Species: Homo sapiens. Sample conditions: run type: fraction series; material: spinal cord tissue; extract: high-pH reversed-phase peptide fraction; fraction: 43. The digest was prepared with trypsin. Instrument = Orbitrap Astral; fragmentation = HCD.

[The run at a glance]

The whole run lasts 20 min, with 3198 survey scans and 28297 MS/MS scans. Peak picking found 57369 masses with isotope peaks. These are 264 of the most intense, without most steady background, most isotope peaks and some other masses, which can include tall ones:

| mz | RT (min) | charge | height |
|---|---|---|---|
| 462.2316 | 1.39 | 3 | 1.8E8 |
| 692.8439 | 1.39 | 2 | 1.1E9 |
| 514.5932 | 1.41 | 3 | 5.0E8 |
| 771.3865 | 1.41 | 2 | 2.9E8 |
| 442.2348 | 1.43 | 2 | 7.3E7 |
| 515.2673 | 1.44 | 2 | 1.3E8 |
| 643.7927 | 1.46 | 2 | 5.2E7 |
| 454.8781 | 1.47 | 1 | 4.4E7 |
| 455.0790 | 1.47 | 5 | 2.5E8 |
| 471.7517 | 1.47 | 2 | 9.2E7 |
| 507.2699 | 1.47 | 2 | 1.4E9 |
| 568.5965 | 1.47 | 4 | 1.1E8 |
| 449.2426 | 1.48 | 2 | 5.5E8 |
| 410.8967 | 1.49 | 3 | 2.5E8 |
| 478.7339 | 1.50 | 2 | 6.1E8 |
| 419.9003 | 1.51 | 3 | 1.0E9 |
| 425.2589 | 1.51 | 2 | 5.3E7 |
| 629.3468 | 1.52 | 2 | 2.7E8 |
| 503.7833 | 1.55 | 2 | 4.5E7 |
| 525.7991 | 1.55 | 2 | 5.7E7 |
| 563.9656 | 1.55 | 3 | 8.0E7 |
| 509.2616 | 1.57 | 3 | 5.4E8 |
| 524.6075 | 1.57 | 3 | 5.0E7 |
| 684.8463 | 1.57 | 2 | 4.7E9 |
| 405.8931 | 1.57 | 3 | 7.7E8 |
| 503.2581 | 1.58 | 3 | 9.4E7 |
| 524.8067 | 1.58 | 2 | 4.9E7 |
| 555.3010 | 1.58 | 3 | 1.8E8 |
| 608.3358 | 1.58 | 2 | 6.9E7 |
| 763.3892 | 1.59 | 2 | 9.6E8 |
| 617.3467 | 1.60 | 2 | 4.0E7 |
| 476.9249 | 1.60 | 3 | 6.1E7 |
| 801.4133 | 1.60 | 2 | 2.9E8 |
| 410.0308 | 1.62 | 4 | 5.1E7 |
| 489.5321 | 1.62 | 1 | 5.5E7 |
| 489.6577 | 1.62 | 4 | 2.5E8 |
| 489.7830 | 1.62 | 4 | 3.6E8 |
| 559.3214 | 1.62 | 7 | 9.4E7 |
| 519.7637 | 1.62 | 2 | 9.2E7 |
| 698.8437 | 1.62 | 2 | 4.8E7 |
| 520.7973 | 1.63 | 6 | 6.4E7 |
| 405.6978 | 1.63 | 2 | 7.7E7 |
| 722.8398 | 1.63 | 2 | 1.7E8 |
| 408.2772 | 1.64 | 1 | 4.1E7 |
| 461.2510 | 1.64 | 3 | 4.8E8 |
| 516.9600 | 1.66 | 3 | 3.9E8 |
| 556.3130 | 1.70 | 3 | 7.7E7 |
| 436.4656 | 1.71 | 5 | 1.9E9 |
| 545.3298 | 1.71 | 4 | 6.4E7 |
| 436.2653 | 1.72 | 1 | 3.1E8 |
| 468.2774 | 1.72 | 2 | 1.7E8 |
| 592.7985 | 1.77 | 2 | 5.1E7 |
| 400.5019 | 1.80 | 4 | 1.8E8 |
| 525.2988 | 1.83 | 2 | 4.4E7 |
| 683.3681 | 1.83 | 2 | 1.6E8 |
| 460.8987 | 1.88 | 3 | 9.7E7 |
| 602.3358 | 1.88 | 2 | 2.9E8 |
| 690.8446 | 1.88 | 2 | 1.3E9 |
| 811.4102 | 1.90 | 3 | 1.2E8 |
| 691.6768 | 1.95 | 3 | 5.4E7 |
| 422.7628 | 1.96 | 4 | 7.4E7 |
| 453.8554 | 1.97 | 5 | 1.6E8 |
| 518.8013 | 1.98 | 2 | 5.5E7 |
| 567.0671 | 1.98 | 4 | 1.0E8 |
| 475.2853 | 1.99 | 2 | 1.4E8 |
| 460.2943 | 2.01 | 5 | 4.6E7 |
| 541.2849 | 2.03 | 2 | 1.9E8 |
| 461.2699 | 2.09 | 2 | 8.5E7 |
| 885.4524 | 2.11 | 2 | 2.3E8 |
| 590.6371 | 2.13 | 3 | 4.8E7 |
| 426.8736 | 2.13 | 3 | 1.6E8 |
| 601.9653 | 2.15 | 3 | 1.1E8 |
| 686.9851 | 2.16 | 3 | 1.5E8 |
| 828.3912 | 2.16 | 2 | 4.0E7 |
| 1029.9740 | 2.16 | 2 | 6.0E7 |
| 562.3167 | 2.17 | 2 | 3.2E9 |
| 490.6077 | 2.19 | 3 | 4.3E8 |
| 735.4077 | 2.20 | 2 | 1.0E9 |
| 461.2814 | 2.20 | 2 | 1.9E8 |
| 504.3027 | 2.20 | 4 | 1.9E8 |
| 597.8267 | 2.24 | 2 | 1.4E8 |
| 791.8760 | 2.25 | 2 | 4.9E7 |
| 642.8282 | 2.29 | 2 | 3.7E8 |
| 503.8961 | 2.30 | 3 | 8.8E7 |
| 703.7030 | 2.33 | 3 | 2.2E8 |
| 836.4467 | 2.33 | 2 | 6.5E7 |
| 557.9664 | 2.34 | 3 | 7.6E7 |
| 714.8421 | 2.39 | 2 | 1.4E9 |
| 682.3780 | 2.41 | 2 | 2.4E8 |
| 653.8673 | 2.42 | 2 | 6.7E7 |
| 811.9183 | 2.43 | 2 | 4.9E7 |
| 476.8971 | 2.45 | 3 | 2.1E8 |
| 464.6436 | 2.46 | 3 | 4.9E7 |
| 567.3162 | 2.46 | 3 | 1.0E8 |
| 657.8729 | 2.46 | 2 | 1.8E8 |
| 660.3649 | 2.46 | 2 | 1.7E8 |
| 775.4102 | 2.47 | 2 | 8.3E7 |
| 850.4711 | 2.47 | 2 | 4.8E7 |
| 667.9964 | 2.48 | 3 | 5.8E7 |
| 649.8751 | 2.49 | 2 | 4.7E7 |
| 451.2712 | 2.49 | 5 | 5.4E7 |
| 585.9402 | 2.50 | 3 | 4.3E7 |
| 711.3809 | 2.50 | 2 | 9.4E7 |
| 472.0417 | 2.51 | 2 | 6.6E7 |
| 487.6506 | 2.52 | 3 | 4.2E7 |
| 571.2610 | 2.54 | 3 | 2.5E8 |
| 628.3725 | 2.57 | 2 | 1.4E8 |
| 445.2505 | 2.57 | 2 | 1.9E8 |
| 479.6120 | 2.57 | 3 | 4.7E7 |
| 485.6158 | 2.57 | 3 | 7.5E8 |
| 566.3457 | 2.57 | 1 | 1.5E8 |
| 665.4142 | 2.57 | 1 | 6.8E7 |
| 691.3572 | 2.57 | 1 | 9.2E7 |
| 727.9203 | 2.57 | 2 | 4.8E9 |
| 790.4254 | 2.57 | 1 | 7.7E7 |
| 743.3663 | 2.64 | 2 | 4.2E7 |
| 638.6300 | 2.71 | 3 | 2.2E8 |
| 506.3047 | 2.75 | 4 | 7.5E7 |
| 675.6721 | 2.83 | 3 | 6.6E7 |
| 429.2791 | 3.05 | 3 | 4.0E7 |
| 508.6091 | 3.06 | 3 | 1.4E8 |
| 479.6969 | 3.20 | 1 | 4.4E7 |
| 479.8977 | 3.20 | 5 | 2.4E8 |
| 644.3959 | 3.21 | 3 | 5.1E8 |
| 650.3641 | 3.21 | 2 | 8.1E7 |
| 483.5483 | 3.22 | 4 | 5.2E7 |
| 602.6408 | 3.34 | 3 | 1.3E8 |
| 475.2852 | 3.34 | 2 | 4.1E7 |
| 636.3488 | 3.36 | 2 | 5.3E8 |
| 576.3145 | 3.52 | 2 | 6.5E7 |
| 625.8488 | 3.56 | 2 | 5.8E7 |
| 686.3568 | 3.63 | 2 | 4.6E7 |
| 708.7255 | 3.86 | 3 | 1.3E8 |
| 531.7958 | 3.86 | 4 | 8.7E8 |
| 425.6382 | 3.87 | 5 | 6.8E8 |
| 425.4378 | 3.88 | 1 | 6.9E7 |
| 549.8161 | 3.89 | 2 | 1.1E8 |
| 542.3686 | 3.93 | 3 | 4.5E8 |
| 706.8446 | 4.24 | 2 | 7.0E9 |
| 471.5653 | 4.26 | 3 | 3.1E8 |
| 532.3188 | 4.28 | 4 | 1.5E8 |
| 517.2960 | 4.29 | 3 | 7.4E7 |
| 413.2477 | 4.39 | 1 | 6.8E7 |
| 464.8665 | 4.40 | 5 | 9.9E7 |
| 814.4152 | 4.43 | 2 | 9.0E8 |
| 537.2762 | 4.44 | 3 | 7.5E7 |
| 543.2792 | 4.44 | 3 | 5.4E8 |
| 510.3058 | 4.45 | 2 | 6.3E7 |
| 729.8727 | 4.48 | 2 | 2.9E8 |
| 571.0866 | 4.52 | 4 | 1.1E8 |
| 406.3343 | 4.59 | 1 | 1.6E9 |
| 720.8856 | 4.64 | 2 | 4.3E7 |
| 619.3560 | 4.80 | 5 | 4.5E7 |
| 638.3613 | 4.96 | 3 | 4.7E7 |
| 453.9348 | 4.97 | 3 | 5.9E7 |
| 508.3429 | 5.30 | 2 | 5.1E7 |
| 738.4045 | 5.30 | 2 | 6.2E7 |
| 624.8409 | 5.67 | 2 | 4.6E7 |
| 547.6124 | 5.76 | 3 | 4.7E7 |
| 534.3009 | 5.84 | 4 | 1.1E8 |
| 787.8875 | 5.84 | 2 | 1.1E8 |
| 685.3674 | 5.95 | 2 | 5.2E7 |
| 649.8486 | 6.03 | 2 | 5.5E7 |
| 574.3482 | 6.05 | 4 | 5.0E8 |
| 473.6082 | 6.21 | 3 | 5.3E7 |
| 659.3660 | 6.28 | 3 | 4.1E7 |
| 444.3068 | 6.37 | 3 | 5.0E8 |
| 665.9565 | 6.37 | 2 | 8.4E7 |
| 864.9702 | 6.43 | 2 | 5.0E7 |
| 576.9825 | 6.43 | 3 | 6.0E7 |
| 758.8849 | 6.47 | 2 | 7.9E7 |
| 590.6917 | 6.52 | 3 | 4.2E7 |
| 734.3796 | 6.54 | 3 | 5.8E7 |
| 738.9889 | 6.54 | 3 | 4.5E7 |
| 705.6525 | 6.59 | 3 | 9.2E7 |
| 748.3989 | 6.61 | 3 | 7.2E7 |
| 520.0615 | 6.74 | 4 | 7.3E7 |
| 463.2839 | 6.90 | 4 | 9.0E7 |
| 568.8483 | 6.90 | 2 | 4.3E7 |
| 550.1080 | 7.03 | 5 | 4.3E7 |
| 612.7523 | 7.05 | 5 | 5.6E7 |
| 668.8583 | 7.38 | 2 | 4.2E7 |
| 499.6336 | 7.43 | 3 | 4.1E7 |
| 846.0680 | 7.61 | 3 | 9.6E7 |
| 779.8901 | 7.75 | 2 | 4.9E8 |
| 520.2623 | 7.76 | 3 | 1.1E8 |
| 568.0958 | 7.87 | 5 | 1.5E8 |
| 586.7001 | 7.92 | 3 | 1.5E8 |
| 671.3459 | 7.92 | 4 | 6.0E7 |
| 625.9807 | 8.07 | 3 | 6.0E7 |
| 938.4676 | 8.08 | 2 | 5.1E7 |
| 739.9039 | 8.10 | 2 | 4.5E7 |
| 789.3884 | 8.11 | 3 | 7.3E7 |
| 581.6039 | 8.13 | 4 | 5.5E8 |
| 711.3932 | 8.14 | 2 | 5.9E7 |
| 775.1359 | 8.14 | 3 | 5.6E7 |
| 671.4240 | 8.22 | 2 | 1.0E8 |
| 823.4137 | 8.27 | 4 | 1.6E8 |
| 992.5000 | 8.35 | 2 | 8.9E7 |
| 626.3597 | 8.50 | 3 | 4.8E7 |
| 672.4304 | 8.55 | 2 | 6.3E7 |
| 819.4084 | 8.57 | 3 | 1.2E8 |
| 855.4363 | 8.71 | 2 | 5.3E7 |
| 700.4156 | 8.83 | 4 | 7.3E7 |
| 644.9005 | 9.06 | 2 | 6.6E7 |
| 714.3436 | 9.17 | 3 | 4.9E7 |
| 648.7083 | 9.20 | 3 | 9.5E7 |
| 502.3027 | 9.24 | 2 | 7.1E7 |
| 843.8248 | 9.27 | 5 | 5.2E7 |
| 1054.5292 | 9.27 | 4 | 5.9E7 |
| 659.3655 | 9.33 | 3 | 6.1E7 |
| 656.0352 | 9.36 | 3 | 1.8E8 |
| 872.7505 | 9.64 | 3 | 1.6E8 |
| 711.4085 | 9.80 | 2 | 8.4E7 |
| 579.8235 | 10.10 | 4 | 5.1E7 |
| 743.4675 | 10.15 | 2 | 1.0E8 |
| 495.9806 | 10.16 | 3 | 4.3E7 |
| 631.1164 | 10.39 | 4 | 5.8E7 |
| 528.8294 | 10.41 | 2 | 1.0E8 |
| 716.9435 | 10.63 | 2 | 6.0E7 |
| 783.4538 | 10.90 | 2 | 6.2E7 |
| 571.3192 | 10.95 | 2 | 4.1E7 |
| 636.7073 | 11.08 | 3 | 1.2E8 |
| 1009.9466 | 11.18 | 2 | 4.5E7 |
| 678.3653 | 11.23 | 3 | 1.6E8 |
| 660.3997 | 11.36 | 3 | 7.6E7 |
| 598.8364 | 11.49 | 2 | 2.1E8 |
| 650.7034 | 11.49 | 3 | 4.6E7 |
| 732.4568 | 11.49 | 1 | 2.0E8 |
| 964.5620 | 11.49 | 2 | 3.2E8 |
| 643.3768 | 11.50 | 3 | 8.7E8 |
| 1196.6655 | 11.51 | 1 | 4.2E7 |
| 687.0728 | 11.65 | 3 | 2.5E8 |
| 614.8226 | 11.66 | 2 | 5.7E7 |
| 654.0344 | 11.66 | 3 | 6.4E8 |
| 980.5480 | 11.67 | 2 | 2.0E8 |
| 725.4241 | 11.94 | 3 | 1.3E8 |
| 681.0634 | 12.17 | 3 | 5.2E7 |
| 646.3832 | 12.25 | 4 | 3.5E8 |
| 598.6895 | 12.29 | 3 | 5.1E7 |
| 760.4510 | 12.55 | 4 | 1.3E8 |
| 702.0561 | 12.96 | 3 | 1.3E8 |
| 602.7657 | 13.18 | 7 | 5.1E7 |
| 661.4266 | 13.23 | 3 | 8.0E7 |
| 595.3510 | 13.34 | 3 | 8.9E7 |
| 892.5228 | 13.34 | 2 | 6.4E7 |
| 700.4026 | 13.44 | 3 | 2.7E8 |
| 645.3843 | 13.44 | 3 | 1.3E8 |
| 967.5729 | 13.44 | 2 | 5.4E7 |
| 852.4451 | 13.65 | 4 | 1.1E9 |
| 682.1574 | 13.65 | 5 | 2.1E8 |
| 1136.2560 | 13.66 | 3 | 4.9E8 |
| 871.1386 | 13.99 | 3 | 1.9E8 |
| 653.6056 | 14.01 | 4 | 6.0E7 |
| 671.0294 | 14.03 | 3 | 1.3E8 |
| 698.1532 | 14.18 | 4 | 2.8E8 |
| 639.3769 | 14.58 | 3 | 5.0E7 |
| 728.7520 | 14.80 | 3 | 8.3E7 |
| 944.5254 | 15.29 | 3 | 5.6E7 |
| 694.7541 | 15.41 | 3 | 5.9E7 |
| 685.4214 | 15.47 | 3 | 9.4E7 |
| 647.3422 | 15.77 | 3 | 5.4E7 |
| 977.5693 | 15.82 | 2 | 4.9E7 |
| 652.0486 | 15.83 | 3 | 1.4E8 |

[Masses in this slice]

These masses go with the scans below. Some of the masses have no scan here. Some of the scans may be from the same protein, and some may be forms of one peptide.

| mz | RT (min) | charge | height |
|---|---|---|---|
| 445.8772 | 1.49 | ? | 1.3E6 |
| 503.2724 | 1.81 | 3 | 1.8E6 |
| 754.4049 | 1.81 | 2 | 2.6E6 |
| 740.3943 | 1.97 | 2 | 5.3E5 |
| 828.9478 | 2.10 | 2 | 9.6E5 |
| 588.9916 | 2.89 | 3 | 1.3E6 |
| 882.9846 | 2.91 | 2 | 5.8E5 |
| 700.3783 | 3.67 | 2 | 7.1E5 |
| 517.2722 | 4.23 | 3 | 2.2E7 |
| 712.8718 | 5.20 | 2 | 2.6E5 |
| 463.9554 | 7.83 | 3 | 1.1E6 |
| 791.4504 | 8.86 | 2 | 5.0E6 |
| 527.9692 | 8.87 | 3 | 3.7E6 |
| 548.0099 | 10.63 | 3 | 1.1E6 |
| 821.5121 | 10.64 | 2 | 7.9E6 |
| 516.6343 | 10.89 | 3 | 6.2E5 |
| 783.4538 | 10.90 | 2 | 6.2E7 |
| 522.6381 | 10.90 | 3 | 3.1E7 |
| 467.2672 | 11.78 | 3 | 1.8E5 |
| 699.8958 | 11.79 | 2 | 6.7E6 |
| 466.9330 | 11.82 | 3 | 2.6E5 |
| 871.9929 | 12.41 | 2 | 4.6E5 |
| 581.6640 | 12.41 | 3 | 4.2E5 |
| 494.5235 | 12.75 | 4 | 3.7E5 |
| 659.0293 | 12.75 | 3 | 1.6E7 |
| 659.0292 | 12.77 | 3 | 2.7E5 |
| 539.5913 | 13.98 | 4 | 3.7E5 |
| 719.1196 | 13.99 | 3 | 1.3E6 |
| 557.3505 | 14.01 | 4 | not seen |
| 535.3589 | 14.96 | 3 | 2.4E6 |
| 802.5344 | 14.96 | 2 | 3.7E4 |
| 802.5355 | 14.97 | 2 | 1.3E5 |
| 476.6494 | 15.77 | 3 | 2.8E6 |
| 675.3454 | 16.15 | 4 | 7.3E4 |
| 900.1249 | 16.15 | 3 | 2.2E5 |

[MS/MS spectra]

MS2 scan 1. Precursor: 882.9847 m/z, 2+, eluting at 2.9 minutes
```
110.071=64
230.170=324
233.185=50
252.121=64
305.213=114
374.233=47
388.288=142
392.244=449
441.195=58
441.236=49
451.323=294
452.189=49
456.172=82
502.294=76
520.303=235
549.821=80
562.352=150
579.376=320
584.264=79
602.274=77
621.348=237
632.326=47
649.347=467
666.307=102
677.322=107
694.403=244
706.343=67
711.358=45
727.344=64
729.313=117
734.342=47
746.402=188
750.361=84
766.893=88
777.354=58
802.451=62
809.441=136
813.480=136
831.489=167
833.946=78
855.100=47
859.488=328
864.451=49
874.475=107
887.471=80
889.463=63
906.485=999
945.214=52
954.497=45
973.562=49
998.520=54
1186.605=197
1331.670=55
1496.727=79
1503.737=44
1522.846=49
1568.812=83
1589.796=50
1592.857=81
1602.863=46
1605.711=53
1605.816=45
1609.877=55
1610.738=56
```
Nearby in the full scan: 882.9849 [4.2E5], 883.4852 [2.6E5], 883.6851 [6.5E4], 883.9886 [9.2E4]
Potential peptides:
1) (tmtpro)-SQEPIPDDQK(tmtpro) (99%)
Source protein: Protein LYRIC (MTDH, Q86UE4)
Assignments: 451.323: y1, 579.376: y2, 694.403: y3, 809.441: y4, 906.485: y5, 392.244: b1, 520.303: b2, 649.347: b3, 746.402: b4, 859.488: b5, 1186.605: b8, 562.352: y2-NH3, 889.463: y5-NH3, 502.294: b2-H2O, 632.326: b3-NH3, 621.348: a3, 831.489: a5, 874.475: precursor-NH3++, 441.195: IPDD internal, 456.172: PDDQ internal, 666.307: PIPDDQ internal, 305.213: whole tag

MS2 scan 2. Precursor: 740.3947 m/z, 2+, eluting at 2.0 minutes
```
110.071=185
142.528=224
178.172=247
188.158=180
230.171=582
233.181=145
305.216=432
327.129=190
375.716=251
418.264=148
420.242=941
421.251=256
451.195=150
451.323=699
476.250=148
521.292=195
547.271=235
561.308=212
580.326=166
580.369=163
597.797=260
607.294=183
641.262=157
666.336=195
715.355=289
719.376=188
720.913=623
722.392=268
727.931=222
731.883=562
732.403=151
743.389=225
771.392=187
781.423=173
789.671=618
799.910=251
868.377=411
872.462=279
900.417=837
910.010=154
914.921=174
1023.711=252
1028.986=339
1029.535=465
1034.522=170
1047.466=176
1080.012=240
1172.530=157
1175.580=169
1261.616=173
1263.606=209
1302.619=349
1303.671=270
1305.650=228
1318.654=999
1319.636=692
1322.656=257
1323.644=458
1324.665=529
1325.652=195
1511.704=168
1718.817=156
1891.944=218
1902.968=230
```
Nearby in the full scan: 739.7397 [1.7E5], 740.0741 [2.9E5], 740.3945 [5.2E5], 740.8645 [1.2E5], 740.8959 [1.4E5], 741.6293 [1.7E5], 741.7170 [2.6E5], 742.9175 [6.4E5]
Potential peptides:
1) (tmtpro)-DTSYEEK(tmtpro) (98%)
Source protein: Glutathione S-transferase Mu 3 (GSTM3, P21266)
Assignments: 451.323: y1, 580.369: y2, 872.462: y4, 420.242: b1, 521.292: b2, 771.392: b4, 900.417: b5, 580.326: a3, 743.389: a4, 731.883: precursor-NH3++, 305.216: whole tag

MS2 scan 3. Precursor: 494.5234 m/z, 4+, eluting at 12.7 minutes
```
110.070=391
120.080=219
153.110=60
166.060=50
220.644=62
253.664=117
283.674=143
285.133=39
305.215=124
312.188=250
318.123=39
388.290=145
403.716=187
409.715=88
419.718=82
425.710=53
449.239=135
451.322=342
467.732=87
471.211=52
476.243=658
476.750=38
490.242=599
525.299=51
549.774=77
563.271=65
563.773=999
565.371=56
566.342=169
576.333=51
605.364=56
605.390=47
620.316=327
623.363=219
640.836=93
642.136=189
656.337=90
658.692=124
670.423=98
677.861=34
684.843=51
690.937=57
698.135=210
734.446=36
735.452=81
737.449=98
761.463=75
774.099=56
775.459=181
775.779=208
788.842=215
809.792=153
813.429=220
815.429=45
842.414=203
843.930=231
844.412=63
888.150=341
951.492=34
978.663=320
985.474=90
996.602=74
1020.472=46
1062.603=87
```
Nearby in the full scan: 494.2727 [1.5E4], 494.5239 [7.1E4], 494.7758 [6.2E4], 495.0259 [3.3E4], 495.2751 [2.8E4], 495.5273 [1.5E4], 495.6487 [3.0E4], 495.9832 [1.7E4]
Potential peptides:
1) (tmtpro)-YGMWHFLLGDK(tmtpro) (99%)
Source protein: NADH dehydrogenase [ubiquinone] 1 alpha subcomplex subunit 10, mitochondrial (NDUFA10, O95299)
Assignments: 451.322: y1, 566.342: y2, 283.674: y2++, 623.363: y3, 312.188: y3++, 996.602: y6, 525.299: b2, 656.337: b3, 842.414: b4, 490.242: b5++, 563.773: b6++, 620.316: b7++, 605.364: y3-H2O, 285.133: HF internal, 318.123: MW internal, 471.211: WHF internal, 110.070: immonium H, 120.080: immonium F, 305.215: whole tag

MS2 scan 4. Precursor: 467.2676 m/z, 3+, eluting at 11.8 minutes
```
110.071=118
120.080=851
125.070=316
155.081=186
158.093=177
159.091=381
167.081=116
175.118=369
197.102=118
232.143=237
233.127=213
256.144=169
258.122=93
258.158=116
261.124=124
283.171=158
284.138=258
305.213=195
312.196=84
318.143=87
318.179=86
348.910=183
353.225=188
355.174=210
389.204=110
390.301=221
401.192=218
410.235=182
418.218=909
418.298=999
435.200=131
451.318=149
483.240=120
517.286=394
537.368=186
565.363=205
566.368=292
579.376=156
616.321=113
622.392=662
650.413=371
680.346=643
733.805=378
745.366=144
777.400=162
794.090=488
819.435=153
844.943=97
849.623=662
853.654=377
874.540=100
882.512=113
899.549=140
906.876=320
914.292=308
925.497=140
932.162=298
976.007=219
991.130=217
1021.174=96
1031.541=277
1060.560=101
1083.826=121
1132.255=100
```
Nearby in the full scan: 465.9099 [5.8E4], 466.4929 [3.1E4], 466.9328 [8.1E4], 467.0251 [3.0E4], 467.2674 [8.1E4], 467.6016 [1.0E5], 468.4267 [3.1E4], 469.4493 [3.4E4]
Potential peptides:
1) (tmtpro)-LFGPYVWGR via the M+1 peak (99%)
Source protein: Aminopeptidase B (RNPEP, Q9H4A4)
Assignments: 175.118: y1, 232.143: y2, 418.218: y3, 517.286: y4, 680.346: y5, 777.400: y6, 389.204: y6++, 418.298: b1, 565.363: b2, 622.392: b3, 882.512: b5, 158.093: y1-NH3, 401.192: y3-NH3, 390.301: a1, 537.368: a2, 155.081: GP internal, 233.127: PY-CO internal, 261.124: PY internal, 318.143: GPY internal, 120.080: immonium F, 159.091: immonium W, 305.213: whole tag, 566.368: b2 iso1

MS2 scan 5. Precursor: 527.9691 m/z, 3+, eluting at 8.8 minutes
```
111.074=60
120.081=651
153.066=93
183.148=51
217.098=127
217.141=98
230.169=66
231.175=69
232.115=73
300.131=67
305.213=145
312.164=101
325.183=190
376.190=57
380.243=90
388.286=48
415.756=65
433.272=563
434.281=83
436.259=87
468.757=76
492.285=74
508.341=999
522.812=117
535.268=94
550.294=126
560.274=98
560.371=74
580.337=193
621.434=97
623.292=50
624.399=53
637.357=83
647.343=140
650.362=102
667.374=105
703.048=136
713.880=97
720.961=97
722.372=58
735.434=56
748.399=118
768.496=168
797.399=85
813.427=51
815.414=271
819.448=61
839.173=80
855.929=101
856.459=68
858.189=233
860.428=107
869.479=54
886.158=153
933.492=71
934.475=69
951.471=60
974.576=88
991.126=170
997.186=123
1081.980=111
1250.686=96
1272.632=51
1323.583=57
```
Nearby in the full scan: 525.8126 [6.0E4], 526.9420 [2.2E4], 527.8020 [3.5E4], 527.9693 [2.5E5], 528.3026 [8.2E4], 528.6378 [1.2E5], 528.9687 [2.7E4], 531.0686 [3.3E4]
Potential peptides:
1) (tmtpro)-QFSM(ox)FLGK(tmtpro) (99%)
Source protein: Glutathione S-transferase Mu 3 (GSTM3, P21266)
Assignments: 508.341: y2, 621.434: y3, 768.496: y4, 433.272: b1, 580.337: b2, 667.374: b3, 120.081: immonium F, 305.213: whole tag

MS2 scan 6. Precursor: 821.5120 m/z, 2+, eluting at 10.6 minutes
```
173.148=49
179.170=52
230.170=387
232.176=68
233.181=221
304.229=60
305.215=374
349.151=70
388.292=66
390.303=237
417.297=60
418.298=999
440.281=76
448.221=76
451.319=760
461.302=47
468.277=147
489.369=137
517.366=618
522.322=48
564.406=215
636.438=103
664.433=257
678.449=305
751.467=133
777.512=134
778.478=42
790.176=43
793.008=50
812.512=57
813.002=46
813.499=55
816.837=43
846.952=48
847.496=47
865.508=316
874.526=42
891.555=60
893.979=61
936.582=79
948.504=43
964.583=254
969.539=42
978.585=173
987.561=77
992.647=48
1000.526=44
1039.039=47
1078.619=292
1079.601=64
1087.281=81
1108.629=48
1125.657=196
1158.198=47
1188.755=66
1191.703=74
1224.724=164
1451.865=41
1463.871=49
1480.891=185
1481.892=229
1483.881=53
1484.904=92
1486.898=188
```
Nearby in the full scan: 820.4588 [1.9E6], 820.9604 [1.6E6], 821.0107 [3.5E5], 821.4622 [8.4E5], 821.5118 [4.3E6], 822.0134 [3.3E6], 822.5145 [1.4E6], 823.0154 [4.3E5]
Potential peptides:
1) (tmtpro)-LVFSNVNLK(tmtpro) (99%)
Source protein: DNA damage-binding protein 1 (DDB1, Q16531)
Assignments: 451.319: y1, 564.406: y2, 678.449: y3, 777.512: y4, 891.555: y5, 978.585: y6, 1125.657: y7, 1224.724: y8, 418.298: b1, 517.366: b2, 664.433: b3, 751.467: b4, 865.508: b5, 964.583: b6, 1078.619: b7, 1191.703: b8, 874.526: y5-NH3, 1108.629: y7-NH3, 847.496: b5-H2O, 390.303: a1, 489.369: a2, 636.438: a3, 936.582: a6, 812.512: precursor-H2O++, 813.002: precursor-NH3++, 349.151: FSN internal, 448.221: VFSN internal, 305.215: whole tag, 813.499: precursor-NH3++ iso1

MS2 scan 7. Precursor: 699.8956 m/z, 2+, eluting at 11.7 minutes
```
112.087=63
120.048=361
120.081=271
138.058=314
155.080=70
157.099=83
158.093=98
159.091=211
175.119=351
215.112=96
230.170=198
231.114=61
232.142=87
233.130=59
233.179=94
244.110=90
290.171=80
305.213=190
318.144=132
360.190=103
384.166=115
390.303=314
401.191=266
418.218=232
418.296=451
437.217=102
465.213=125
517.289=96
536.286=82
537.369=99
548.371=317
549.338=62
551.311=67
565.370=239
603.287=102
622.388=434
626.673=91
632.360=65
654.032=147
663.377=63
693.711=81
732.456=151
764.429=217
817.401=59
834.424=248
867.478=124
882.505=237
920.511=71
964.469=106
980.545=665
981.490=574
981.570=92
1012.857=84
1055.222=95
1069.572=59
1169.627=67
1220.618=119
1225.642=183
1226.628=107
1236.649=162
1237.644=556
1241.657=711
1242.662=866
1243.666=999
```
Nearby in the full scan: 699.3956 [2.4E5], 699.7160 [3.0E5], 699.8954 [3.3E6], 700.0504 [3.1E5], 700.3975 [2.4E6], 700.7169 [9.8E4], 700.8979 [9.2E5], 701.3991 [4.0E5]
Potential peptides:
1) (tmtpro)-LFGPYVWGR (99%)
Source protein: Aminopeptidase B (RNPEP, Q9H4A4)
Assignments: 175.119: y1, 232.142: y2, 418.218: y3, 517.289: y4, 834.424: y7, 981.490: y8, 418.296: b1, 565.370: b2, 622.388: b3, 882.505: b5, 981.570: b6, 158.093: y1-NH3, 215.112: y2-NH3, 401.191: y3-NH3, 817.401: y7-NH3, 964.469: y8-NH3, 390.303: a1, 537.369: a2, 318.144: GPY internal, 360.190: PYV internal, 465.213: FGPY internal, 603.287: PYVWG internal, 112.087: immonium R-NH3, 120.081: immonium F, 159.091: immonium W, 305.213: whole tag

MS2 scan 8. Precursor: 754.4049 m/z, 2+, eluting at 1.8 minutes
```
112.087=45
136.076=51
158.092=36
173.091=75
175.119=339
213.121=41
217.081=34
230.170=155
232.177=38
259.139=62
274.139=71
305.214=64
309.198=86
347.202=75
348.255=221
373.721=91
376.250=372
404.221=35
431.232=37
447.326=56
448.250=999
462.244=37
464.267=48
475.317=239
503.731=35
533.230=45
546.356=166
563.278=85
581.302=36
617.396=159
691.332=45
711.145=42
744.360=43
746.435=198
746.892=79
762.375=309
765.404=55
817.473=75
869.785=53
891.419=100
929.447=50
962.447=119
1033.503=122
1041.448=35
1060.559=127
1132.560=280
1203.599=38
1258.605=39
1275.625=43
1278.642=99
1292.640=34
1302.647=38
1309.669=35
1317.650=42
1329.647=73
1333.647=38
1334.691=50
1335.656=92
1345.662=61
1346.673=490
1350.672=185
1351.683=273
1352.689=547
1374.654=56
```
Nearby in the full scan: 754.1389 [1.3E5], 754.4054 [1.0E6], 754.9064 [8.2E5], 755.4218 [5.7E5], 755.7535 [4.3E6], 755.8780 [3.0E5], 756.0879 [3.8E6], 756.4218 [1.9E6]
Potential peptides:
1) (tmtpro)-AVAAEAQDTATR (99%)
Source protein: Laminin subunit alpha-5 (LAMA5, O15230)
Assignments: 175.119: y1, 347.202: y3, 448.250: y4, 563.278: y5, 691.332: y6, 762.375: y7, 891.419: y8, 962.447: y9, 1033.503: y10, 1132.560: y11, 376.250: b1, 475.317: b2, 546.356: b3, 617.396: b4, 746.435: b5, 817.473: b6, 1060.559: b8, 158.092: y1-NH3, 259.139: y2-NH3, 431.232: y4-NH3, 744.360: y7-H2O, 348.255: a1, 447.326: a2, 173.091: TA internal, 217.081: DT internal, 274.139: TAT internal, 112.087: immonium R-NH3, 305.214: whole tag

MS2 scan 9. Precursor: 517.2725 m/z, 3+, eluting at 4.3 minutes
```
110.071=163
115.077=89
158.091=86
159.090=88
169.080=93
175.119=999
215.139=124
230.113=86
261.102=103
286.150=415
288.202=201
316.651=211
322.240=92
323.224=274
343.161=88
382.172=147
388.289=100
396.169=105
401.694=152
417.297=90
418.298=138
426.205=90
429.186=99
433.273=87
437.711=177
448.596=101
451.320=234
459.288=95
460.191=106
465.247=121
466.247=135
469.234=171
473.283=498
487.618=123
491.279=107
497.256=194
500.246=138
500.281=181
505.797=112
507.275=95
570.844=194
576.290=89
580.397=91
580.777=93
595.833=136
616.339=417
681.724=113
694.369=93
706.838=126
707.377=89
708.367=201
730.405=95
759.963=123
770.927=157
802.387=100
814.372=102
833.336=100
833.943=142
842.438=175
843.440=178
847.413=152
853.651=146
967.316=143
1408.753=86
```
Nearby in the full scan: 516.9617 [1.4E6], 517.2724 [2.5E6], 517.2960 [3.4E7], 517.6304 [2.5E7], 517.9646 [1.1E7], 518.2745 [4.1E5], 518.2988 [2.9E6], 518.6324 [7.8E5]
Potential peptides:
1) (tmtpro)-C(cam)LEPEGAAELR via the M+1 peak (99%)
Source protein: Aminopeptidase B (RNPEP, Q9H4A4)
Assignments: 175.119: y1, 288.202: y2, 616.339: y6, 842.438: y8, 465.247: b1, 707.377: b3, 158.091: y1-NH3, 843.440: y8 iso1

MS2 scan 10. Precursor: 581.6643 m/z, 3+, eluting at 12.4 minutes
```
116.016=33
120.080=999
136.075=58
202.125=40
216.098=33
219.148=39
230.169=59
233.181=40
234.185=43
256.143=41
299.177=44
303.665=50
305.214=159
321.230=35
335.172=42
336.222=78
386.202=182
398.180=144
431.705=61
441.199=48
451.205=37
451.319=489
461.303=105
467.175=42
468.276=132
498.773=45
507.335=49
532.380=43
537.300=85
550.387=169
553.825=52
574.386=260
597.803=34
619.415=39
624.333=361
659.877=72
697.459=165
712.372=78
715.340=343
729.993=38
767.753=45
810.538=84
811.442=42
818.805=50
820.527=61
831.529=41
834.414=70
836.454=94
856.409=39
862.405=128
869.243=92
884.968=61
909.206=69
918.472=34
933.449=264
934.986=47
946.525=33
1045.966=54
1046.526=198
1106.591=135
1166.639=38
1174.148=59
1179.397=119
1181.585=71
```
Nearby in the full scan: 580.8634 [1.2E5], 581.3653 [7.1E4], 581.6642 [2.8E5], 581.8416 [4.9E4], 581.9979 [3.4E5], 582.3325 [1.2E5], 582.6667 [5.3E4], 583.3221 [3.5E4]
Potential peptides:
1) (tmtpro)-YSC(cam)FALFVK(tmtpro) (99%)
Source protein: DNA-dependent protein kinase catalytic subunit (PRKDC, P78527)
Assignments: 451.319: y1, 550.387: y2, 697.459: y3, 810.538: y4, 468.276: b1, 715.340: b3, 862.405: b4, 933.449: b5, 1046.526: b6, 532.380: y2-H2O, 537.300: b2-H2O, 834.414: a4, 120.080: immonium F, 136.075: immonium Y, 305.214: whole tag

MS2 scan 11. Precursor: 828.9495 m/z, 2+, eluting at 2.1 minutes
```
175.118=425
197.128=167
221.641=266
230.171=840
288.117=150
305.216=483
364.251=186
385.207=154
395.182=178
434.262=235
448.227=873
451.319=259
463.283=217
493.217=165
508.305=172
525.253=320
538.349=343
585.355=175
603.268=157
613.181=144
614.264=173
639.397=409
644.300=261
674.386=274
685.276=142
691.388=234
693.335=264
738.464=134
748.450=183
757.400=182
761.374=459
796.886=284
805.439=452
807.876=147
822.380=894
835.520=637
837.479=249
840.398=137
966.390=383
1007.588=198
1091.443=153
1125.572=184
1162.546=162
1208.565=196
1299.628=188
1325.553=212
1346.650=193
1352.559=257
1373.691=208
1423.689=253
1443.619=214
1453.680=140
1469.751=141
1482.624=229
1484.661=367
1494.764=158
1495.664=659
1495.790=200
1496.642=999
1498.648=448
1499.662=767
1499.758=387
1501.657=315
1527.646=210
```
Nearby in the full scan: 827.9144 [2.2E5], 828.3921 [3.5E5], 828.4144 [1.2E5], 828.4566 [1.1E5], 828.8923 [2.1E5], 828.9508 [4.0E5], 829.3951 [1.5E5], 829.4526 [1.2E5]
Potential peptides:
1) (tmtpro)-GEDSEPVTSK(tmtpro) (98%)
Source protein: Protein enabled homolog (ENAH, Q8N8S7)
Assignments: 451.319: y1, 538.349: y2, 639.397: y3, 738.464: y4, 835.520: y5, 693.335: b4, 822.380: b5, 463.283: a2

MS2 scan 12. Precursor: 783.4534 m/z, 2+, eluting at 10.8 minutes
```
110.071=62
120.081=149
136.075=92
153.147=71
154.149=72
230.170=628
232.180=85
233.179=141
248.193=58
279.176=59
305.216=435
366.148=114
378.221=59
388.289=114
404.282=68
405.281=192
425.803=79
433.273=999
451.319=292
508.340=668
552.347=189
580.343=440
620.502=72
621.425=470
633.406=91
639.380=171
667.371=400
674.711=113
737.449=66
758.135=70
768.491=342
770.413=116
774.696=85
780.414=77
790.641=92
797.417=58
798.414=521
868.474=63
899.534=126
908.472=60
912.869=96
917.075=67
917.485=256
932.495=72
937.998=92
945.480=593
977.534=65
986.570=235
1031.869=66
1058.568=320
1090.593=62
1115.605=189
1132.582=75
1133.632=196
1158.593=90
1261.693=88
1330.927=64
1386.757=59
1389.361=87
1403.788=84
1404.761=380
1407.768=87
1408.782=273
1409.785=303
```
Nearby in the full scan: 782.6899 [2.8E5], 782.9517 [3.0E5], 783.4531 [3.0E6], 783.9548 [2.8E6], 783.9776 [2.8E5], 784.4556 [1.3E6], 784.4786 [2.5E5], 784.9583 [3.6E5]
Against scan 5, the neutral mass is about 15.99 Da lighter. The peaks in common include that scan's b1, b2, b3, y2, y3 and y4.
Potential peptides:
1) (tmtpro)-QFSMFLGK(tmtpro) (99%)
Source protein: Glutathione S-transferase Mu 3 (GSTM3, P21266)
Assignments: 451.319: y1, 508.340: y2, 621.425: y3, 768.491: y4, 899.534: y5, 986.570: y6, 1133.632: y7, 433.273: b1, 580.343: b2, 667.371: b3, 798.414: b4, 945.480: b5, 1058.568: b6, 780.414: b4-H2O, 405.281: a1, 552.347: a2, 639.380: a3, 770.413: a4, 917.485: a5, 366.148: FSM internal, 120.081: immonium F, 305.216: whole tag

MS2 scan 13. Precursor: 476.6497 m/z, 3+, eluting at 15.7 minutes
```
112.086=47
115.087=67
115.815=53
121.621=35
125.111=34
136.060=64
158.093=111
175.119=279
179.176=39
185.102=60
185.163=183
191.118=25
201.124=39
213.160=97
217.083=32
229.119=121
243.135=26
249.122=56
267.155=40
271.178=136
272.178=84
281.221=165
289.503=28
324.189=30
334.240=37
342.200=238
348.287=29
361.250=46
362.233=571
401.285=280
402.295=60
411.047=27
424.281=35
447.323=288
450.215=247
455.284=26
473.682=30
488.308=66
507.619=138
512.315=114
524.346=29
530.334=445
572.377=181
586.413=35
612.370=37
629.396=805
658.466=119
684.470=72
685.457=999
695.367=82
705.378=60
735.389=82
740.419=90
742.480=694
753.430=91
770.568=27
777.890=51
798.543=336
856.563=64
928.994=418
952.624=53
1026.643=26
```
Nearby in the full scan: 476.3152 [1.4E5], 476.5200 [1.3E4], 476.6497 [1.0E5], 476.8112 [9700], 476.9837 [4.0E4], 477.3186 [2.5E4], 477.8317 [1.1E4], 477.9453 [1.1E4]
Potential peptides:
1) (tmtpro)-GLPILVELLR via the M+1 peak (99%)
Source protein: Catenin delta-2 (CTNND2, Q9UQB3) (or a close relative)
Assignments: 175.119: y1, 401.285: y3, 530.334: y4, 629.396: y5, 742.480: y6, 952.624: y8, 362.233: b1, 572.377: b3, 685.457: b4, 798.543: b5, 1026.643: b7, 158.093: y1-NH3, 271.178: y2-NH3, 512.315: y4-H2O, 612.370: y5-NH3, 524.346: y9-H2O++, 334.240: a1, 447.323: a2, 185.163: LV-CO internal, 201.124: VE-CO internal, 213.160: LV internal, 229.119: VE internal, 243.135: EL internal, 324.189: LVE-H2O internal, 342.200: LVE internal, 455.284: ILVE internal, 112.086: immonium R-NH3

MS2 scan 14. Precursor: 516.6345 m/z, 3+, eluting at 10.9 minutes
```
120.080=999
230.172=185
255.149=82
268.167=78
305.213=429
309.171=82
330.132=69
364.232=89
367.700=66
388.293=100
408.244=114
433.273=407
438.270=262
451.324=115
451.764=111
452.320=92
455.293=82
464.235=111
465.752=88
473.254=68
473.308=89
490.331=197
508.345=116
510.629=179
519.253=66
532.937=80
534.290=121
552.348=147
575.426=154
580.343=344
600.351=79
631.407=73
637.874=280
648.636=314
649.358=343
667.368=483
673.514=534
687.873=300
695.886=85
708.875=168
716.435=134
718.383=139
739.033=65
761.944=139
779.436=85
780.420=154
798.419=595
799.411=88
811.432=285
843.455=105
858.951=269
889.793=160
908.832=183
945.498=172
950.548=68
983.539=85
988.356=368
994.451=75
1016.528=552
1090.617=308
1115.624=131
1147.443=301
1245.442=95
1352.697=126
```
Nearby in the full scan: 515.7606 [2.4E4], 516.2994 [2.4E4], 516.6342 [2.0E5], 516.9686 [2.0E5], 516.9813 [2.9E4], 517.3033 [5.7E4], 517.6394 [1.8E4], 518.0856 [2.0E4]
Potential peptides: unassigned

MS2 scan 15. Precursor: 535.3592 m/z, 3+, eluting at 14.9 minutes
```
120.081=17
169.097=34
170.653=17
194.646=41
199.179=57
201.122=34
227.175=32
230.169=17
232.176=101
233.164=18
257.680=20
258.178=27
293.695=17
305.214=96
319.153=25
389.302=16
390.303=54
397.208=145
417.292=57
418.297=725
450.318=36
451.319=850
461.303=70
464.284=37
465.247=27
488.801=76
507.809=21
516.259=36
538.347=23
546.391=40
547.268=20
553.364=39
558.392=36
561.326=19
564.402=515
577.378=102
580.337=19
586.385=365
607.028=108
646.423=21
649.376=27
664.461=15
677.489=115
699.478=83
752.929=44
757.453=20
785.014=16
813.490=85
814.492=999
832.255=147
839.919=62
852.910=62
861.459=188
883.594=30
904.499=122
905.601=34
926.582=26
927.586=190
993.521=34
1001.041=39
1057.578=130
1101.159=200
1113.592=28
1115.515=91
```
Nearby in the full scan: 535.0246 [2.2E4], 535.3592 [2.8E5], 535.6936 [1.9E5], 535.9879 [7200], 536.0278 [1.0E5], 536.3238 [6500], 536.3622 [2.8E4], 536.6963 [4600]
Potential peptides:
1) (tmtpro)-IPALDLLIK(tmtpro) (95%)
Source protein: DNA-dependent protein kinase catalytic subunit (PRKDC, P78527)
Assignments: 451.319: y1, 564.402: y2, 677.489: y3, 905.601: y5, 418.297: b1, 586.385: b3, 699.478: b4, 814.492: b5, 927.586: b6, 546.391: y2-H2O, 390.303: a1, 558.392: a3, 169.097: PA internal, 199.179: LL-CO internal, 227.175: LL internal, 397.208: PALD internal, 305.214: whole tag

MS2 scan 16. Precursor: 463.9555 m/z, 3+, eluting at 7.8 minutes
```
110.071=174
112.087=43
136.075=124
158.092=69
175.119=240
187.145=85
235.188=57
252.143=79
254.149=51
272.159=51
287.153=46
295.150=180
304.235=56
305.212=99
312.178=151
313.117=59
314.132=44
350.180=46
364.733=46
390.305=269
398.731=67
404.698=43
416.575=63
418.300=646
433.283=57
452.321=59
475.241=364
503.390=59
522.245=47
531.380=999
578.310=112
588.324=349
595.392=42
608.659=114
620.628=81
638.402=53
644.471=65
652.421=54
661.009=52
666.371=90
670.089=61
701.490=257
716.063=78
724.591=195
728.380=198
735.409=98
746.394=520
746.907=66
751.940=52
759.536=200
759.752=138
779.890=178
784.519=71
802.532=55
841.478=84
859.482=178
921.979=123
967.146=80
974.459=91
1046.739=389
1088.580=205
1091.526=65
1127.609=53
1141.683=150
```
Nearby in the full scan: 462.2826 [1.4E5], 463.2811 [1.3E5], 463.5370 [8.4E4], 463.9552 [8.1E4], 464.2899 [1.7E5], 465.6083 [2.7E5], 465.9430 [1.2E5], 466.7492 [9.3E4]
Potential peptides:
1) (tmtpro)-LLIGTLYHR (99%)
Source protein: Serum paraoxonase/arylesterase 2 (PON2, Q15165)
Assignments: 175.119: y1, 312.178: y2, 475.241: y3, 588.324: y4, 746.394: y6, 859.482: y7, 418.300: b1, 531.380: b2, 644.471: b3, 701.490: b4, 802.532: b5, 158.092: y1-NH3, 295.150: y2-NH3, 728.380: y6-H2O, 841.478: y7-H2O, 784.519: b5-H2O, 390.305: a1, 503.390: a2, 254.149: IGT-H2O internal, 272.159: IGT internal, 110.071: immonium H, 112.087: immonium R-NH3, 136.075: immonium Y, 305.212: whole tag

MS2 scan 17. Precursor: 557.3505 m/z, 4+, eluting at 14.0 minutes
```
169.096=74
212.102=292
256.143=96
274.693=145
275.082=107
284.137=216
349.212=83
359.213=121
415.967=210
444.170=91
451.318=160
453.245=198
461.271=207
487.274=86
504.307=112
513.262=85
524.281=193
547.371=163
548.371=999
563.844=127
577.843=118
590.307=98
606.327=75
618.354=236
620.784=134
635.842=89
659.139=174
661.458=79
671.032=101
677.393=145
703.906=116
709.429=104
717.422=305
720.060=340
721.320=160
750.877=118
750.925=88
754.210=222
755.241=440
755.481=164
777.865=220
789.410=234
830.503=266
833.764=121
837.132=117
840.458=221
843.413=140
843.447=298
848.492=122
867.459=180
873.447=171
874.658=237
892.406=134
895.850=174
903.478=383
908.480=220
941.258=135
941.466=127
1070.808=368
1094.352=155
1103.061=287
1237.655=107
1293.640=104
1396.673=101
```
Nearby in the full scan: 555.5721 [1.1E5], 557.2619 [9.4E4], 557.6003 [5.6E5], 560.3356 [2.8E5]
Potential peptides:
1) (tmtpro)-AQGGVLPNIQAVLLPK(tmtpro) (90%)
Source protein: Histone H2A type 1-A (H2AC1, Q96QV6) (or a close relative)
Assignments: 451.318: y1, 548.371: y2, 274.693: y2++, 661.458: y3, 755.481: y11++, 504.307: b2, 618.354: b4, 717.422: b5, 830.503: b6, 487.274: b2-NH3, 453.245: PNIQ internal, 524.281: PNIQA internal

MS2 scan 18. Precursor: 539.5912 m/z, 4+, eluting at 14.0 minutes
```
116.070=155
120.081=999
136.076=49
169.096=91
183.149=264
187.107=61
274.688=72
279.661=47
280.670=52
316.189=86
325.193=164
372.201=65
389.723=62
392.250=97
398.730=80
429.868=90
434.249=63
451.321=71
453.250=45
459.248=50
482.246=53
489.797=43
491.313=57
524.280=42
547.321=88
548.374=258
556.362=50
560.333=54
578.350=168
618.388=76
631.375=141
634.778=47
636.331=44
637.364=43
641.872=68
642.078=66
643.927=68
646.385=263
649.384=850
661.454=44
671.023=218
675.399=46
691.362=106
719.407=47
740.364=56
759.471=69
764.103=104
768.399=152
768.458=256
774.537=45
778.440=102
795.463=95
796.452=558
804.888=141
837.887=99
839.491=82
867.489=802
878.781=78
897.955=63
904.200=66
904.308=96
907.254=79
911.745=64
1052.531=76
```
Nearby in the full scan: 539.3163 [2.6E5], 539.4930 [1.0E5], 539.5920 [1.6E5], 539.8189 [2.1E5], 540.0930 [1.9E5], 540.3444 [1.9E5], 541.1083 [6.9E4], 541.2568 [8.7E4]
Compared with scan 17, the neutral mass is about 71.04 Da lighter. Shared peaks include that scan's y1, y2, y2++ and y3. Shifted by that mass: that scan's b4 to 547.321 (b3 here), b5 to 646.385 (b4 here), b6 to 759.471 (b5 here).
Potential peptides:
1) (tmtpro)-QGGVLPNIQAVLLPK(tmtpro) (90%)
Source protein: Histone H2A type 1-A (H2AC1, Q96QV6) (or a close relative)
Assignments: 451.321: y1, 548.374: y2, 274.688: y2++, 661.454: y3, 774.537: y4, 547.321: b3, 646.385: b4, 759.471: b5, 839.491: b6-NH3, 618.388: a4

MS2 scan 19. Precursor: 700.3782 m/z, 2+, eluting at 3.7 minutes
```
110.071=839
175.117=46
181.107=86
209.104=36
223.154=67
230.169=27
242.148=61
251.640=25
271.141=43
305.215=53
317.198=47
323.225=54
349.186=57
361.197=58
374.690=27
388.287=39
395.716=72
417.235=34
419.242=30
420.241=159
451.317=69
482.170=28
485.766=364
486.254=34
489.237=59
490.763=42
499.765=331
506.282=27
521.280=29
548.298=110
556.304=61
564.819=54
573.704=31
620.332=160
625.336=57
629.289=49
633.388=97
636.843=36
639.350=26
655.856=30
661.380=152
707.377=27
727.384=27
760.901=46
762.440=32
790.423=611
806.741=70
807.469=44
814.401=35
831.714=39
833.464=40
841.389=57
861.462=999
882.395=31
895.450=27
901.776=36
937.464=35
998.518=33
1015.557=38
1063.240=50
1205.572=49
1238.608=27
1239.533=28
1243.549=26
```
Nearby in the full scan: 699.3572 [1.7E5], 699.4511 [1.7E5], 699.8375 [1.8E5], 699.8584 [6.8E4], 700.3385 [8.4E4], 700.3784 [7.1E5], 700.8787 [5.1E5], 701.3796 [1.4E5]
Potential peptides:
1) (tmtpro)-DQLEAHIQAA (99%)
Source protein: Laminin subunit alpha-5 (LAMA5, O15230)
Assignments: 490.763: y9++, 420.241: b1, 548.298: b2, 661.380: b3, 790.423: b4, 861.462: b5, 998.518: b6, 499.765: b6++, 556.304: b7++, 620.332: b8++, 655.856: b9++, 271.141: y3-H2O, 633.388: a3, 833.464: a5, 181.107: AH-CO internal, 209.104: AH internal, 242.148: QL internal, 110.071: immonium H, 305.215: whole tag

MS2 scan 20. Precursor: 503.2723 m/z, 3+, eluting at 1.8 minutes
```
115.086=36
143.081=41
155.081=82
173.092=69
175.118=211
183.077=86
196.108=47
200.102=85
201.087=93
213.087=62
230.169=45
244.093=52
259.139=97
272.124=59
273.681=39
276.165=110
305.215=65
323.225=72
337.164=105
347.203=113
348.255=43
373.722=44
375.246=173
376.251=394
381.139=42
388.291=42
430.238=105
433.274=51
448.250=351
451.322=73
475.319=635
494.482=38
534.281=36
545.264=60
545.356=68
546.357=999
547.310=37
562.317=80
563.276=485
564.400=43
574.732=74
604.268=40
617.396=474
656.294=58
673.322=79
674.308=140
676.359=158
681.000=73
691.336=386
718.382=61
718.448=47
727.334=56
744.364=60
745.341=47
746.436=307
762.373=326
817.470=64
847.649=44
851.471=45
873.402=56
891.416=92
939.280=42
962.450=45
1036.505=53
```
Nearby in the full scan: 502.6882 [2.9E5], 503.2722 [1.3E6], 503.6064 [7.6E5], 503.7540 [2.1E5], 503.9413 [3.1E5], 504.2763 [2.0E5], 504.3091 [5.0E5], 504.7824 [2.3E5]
Same neutral mass as scan 8, in a different charge state and at about the same time. Recurring here: scan 8's y1, y3, y4, y5, y6, y7, y8 and y9.
Potential peptides:
1) (tmtpro)-AVAAEAQDTATR (99%)
Source protein: Laminin subunit alpha-5 (LAMA5, O15230)
Assignments: 175.118: y1, 276.165: y2, 347.203: y3, 448.250: y4, 563.276: y5, 691.336: y6, 762.373: y7, 891.416: y8, 962.450: y9, 376.251: b1, 475.319: b2, 546.357: b3, 617.396: b4, 746.436: b5, 817.470: b6, 259.139: y2-NH3, 430.238: y4-H2O, 545.264: y5-H2O, 673.322: y6-H2O, 674.308: y6-NH3, 337.164: y6-H2O++, 744.364: y7-H2O, 745.341: y7-NH3, 873.402: y8-H2O, 348.255: a1, 115.086: AA-CO internal, 143.081: AA internal, 155.081: TA-H2O internal, 173.092: TA internal, 183.077: AE-H2O internal, 200.102: AQ internal, 201.087: AE internal, 244.093: QD internal, 272.124: AAE internal, 305.215: whole tag

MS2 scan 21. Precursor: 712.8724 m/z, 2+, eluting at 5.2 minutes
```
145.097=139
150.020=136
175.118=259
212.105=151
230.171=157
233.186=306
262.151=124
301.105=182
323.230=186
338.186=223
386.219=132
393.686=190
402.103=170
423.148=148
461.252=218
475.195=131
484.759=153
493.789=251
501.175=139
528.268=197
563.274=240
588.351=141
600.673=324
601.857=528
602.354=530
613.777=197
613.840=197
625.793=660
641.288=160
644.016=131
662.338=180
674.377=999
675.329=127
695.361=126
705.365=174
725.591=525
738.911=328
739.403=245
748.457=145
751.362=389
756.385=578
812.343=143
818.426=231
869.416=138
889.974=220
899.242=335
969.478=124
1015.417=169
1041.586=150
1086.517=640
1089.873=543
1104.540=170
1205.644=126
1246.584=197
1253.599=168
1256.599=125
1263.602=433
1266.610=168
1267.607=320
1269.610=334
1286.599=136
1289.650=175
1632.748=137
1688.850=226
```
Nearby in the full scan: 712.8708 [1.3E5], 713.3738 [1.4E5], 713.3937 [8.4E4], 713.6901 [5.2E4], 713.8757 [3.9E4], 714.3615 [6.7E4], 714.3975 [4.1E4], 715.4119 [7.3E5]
Potential peptides:
1) (tmtpro)-EMADIVEASR (90%)
Source protein: Cingulin-like protein 1 (CGNL1, Q0VF96)
Assignments: 175.118: y1, 262.151: y2, 674.377: y6, 751.362: b4

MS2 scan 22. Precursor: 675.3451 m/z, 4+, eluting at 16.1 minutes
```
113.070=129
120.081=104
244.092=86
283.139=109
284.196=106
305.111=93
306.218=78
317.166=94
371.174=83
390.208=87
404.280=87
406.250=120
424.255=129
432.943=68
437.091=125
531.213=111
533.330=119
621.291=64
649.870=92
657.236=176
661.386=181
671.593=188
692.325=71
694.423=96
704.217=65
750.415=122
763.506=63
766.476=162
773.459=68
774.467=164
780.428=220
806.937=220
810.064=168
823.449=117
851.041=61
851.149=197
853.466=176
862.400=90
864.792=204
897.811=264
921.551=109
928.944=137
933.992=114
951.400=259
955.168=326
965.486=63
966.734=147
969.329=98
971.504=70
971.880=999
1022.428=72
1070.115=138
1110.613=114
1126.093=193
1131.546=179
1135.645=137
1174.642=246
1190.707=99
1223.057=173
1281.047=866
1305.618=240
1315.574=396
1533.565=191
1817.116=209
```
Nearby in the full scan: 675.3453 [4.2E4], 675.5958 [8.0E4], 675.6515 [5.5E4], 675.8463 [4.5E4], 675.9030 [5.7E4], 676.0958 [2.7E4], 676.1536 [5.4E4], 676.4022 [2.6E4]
Potential peptides:
1) (tmtpro)-VEQLFQVMNGILAQDSAC(cam)SQR (90%)
Source protein: DNA-dependent protein kinase catalytic subunit (PRKDC, P78527)
Assignments: 390.208: y3, 951.400: y8, 1022.428: y9, 1305.618: y12, 404.280: b1, 533.330: b2, 661.386: b3, 774.467: b4, 921.551: b5, 120.081: immonium F

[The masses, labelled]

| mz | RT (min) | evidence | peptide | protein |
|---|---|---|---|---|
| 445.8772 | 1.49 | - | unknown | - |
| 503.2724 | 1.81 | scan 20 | (tmtpro)-AVAAEAQDTATR | LAMA5 |
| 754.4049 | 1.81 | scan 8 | (tmtpro)-AVAAEAQDTATR | LAMA5 |
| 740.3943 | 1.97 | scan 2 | (tmtpro)-DTSYEEK(tmtpro) | GSTM3 |
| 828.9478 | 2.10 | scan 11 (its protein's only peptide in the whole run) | (tmtpro)-GEDSEPVTSK(tmtpro) | ENAH (rests on one peptide) |
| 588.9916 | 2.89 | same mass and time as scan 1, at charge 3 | (tmtpro)-SQEPIPDDQK(tmtpro) | MTDH |
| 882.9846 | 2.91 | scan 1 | (tmtpro)-SQEPIPDDQK(tmtpro) | MTDH |
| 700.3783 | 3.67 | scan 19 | (tmtpro)-DQLEAHIQAA | LAMA5 |
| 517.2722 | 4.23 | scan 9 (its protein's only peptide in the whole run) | (tmtpro)-C(cam)LEPEGAAELR via the M+1 peak | RNPEP (rests on one peptide) |
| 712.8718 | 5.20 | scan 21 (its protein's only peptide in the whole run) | (tmtpro)-EMADIVEASR | CGNL1 (rests on one peptide) |
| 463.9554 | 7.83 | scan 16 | (tmtpro)-LLIGTLYHR | PON2 |
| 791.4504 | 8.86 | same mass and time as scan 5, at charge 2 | (tmtpro)-QFSM(ox)FLGK(tmtpro) | GSTM3 |
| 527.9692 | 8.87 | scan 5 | (tmtpro)-QFSM(ox)FLGK(tmtpro) | GSTM3 |
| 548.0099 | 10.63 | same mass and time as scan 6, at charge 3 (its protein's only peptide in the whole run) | (tmtpro)-LVFSNVNLK(tmtpro) | DDB1 (rests on one peptide) |
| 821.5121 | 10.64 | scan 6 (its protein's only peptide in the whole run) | (tmtpro)-LVFSNVNLK(tmtpro) | DDB1 (rests on one peptide) |
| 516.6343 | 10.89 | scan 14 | unknown | - |
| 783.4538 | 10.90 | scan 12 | (tmtpro)-QFSMFLGK(tmtpro) | GSTM3 |
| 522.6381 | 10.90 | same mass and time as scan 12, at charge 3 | (tmtpro)-QFSMFLGK(tmtpro) | GSTM3 |
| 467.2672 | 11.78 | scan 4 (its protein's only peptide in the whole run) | (tmtpro)-LFGPYVWGR via the M+1 peak | RNPEP (rests on one peptide) |
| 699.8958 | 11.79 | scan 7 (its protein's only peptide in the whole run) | (tmtpro)-LFGPYVWGR | RNPEP (rests on one peptide) |
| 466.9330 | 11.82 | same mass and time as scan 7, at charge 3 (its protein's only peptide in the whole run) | (tmtpro)-LFGPYVWGR | RNPEP (rests on one peptide) |
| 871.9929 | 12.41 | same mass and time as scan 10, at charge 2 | (tmtpro)-YSC(cam)FALFVK(tmtpro) | PRKDC |
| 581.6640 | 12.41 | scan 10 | (tmtpro)-YSC(cam)FALFVK(tmtpro) | PRKDC |
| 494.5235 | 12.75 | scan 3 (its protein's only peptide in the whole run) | (tmtpro)-YGMWHFLLGDK(tmtpro) | NDUFA10 (rests on one peptide) |
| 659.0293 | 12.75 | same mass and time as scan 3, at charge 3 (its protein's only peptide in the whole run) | (tmtpro)-YGMWHFLLGDK(tmtpro) | NDUFA10 (rests on one peptide) |
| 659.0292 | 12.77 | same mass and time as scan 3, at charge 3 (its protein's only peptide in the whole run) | (tmtpro)-YGMWHFLLGDK(tmtpro) | NDUFA10 (rests on one peptide) |
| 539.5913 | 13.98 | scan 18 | (tmtpro)-QGGVLPNIQAVLLPK(tmtpro) | H2AC1 (or a close relative) |
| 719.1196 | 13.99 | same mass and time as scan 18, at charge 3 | (tmtpro)-QGGVLPNIQAVLLPK(tmtpro) | H2AC1 (or a close relative) |
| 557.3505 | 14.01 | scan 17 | (tmtpro)-AQGGVLPNIQAVLLPK(tmtpro) | H2AC1 (or a close relative) |
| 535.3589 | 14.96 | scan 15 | (tmtpro)-IPALDLLIK(tmtpro) | PRKDC |
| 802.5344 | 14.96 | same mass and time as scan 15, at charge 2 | (tmtpro)-IPALDLLIK(tmtpro) | PRKDC |
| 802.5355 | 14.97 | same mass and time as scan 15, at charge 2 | (tmtpro)-IPALDLLIK(tmtpro) | PRKDC |
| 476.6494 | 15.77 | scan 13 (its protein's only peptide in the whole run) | (tmtpro)-GLPILVELLR via the M+1 peak | CTNND2 (or a close relative) (rests on one peptide) |
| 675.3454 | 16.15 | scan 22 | (tmtpro)-VEQLFQVMNGILAQDSAC(cam)SQR | PRKDC |
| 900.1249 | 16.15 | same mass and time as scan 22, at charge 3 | (tmtpro)-VEQLFQVMNGILAQDSAC(cam)SQR | PRKDC |

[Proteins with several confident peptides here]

- Scans 2, 5 and 12: 2 peptides of Glutathione S-transferase Mu 3 (GSTM3, P21266). These scans cover residues 29-35 and 141-148 of its 225 residues.
- Scans 4, 7 and 9: 2 peptides of Aminopeptidase B (RNPEP, Q9H4A4). These scans cover residues 69-79 and 277-285 of its 650 residues.
- Scans 8, 19 and 20: 2 peptides of Laminin subunit alpha-5 (LAMA5, O15230). These scans cover residues 2605-2614 and 2634-2645 of its 3695 residues.
- Scans 10, 15 and 22: 3 peptides of DNA-dependent protein kinase catalytic subunit (PRKDC, P78527). These scans cover residues 125-133, 701-709 and 3764-3784 of its 4128 residues.
- Scans 17 and 18: 2 peptides of Histone H2A type 1-A (H2AC1, Q96QV6). These scans cover residues 104-119 of its 131 residues. Each could also come from a close relative.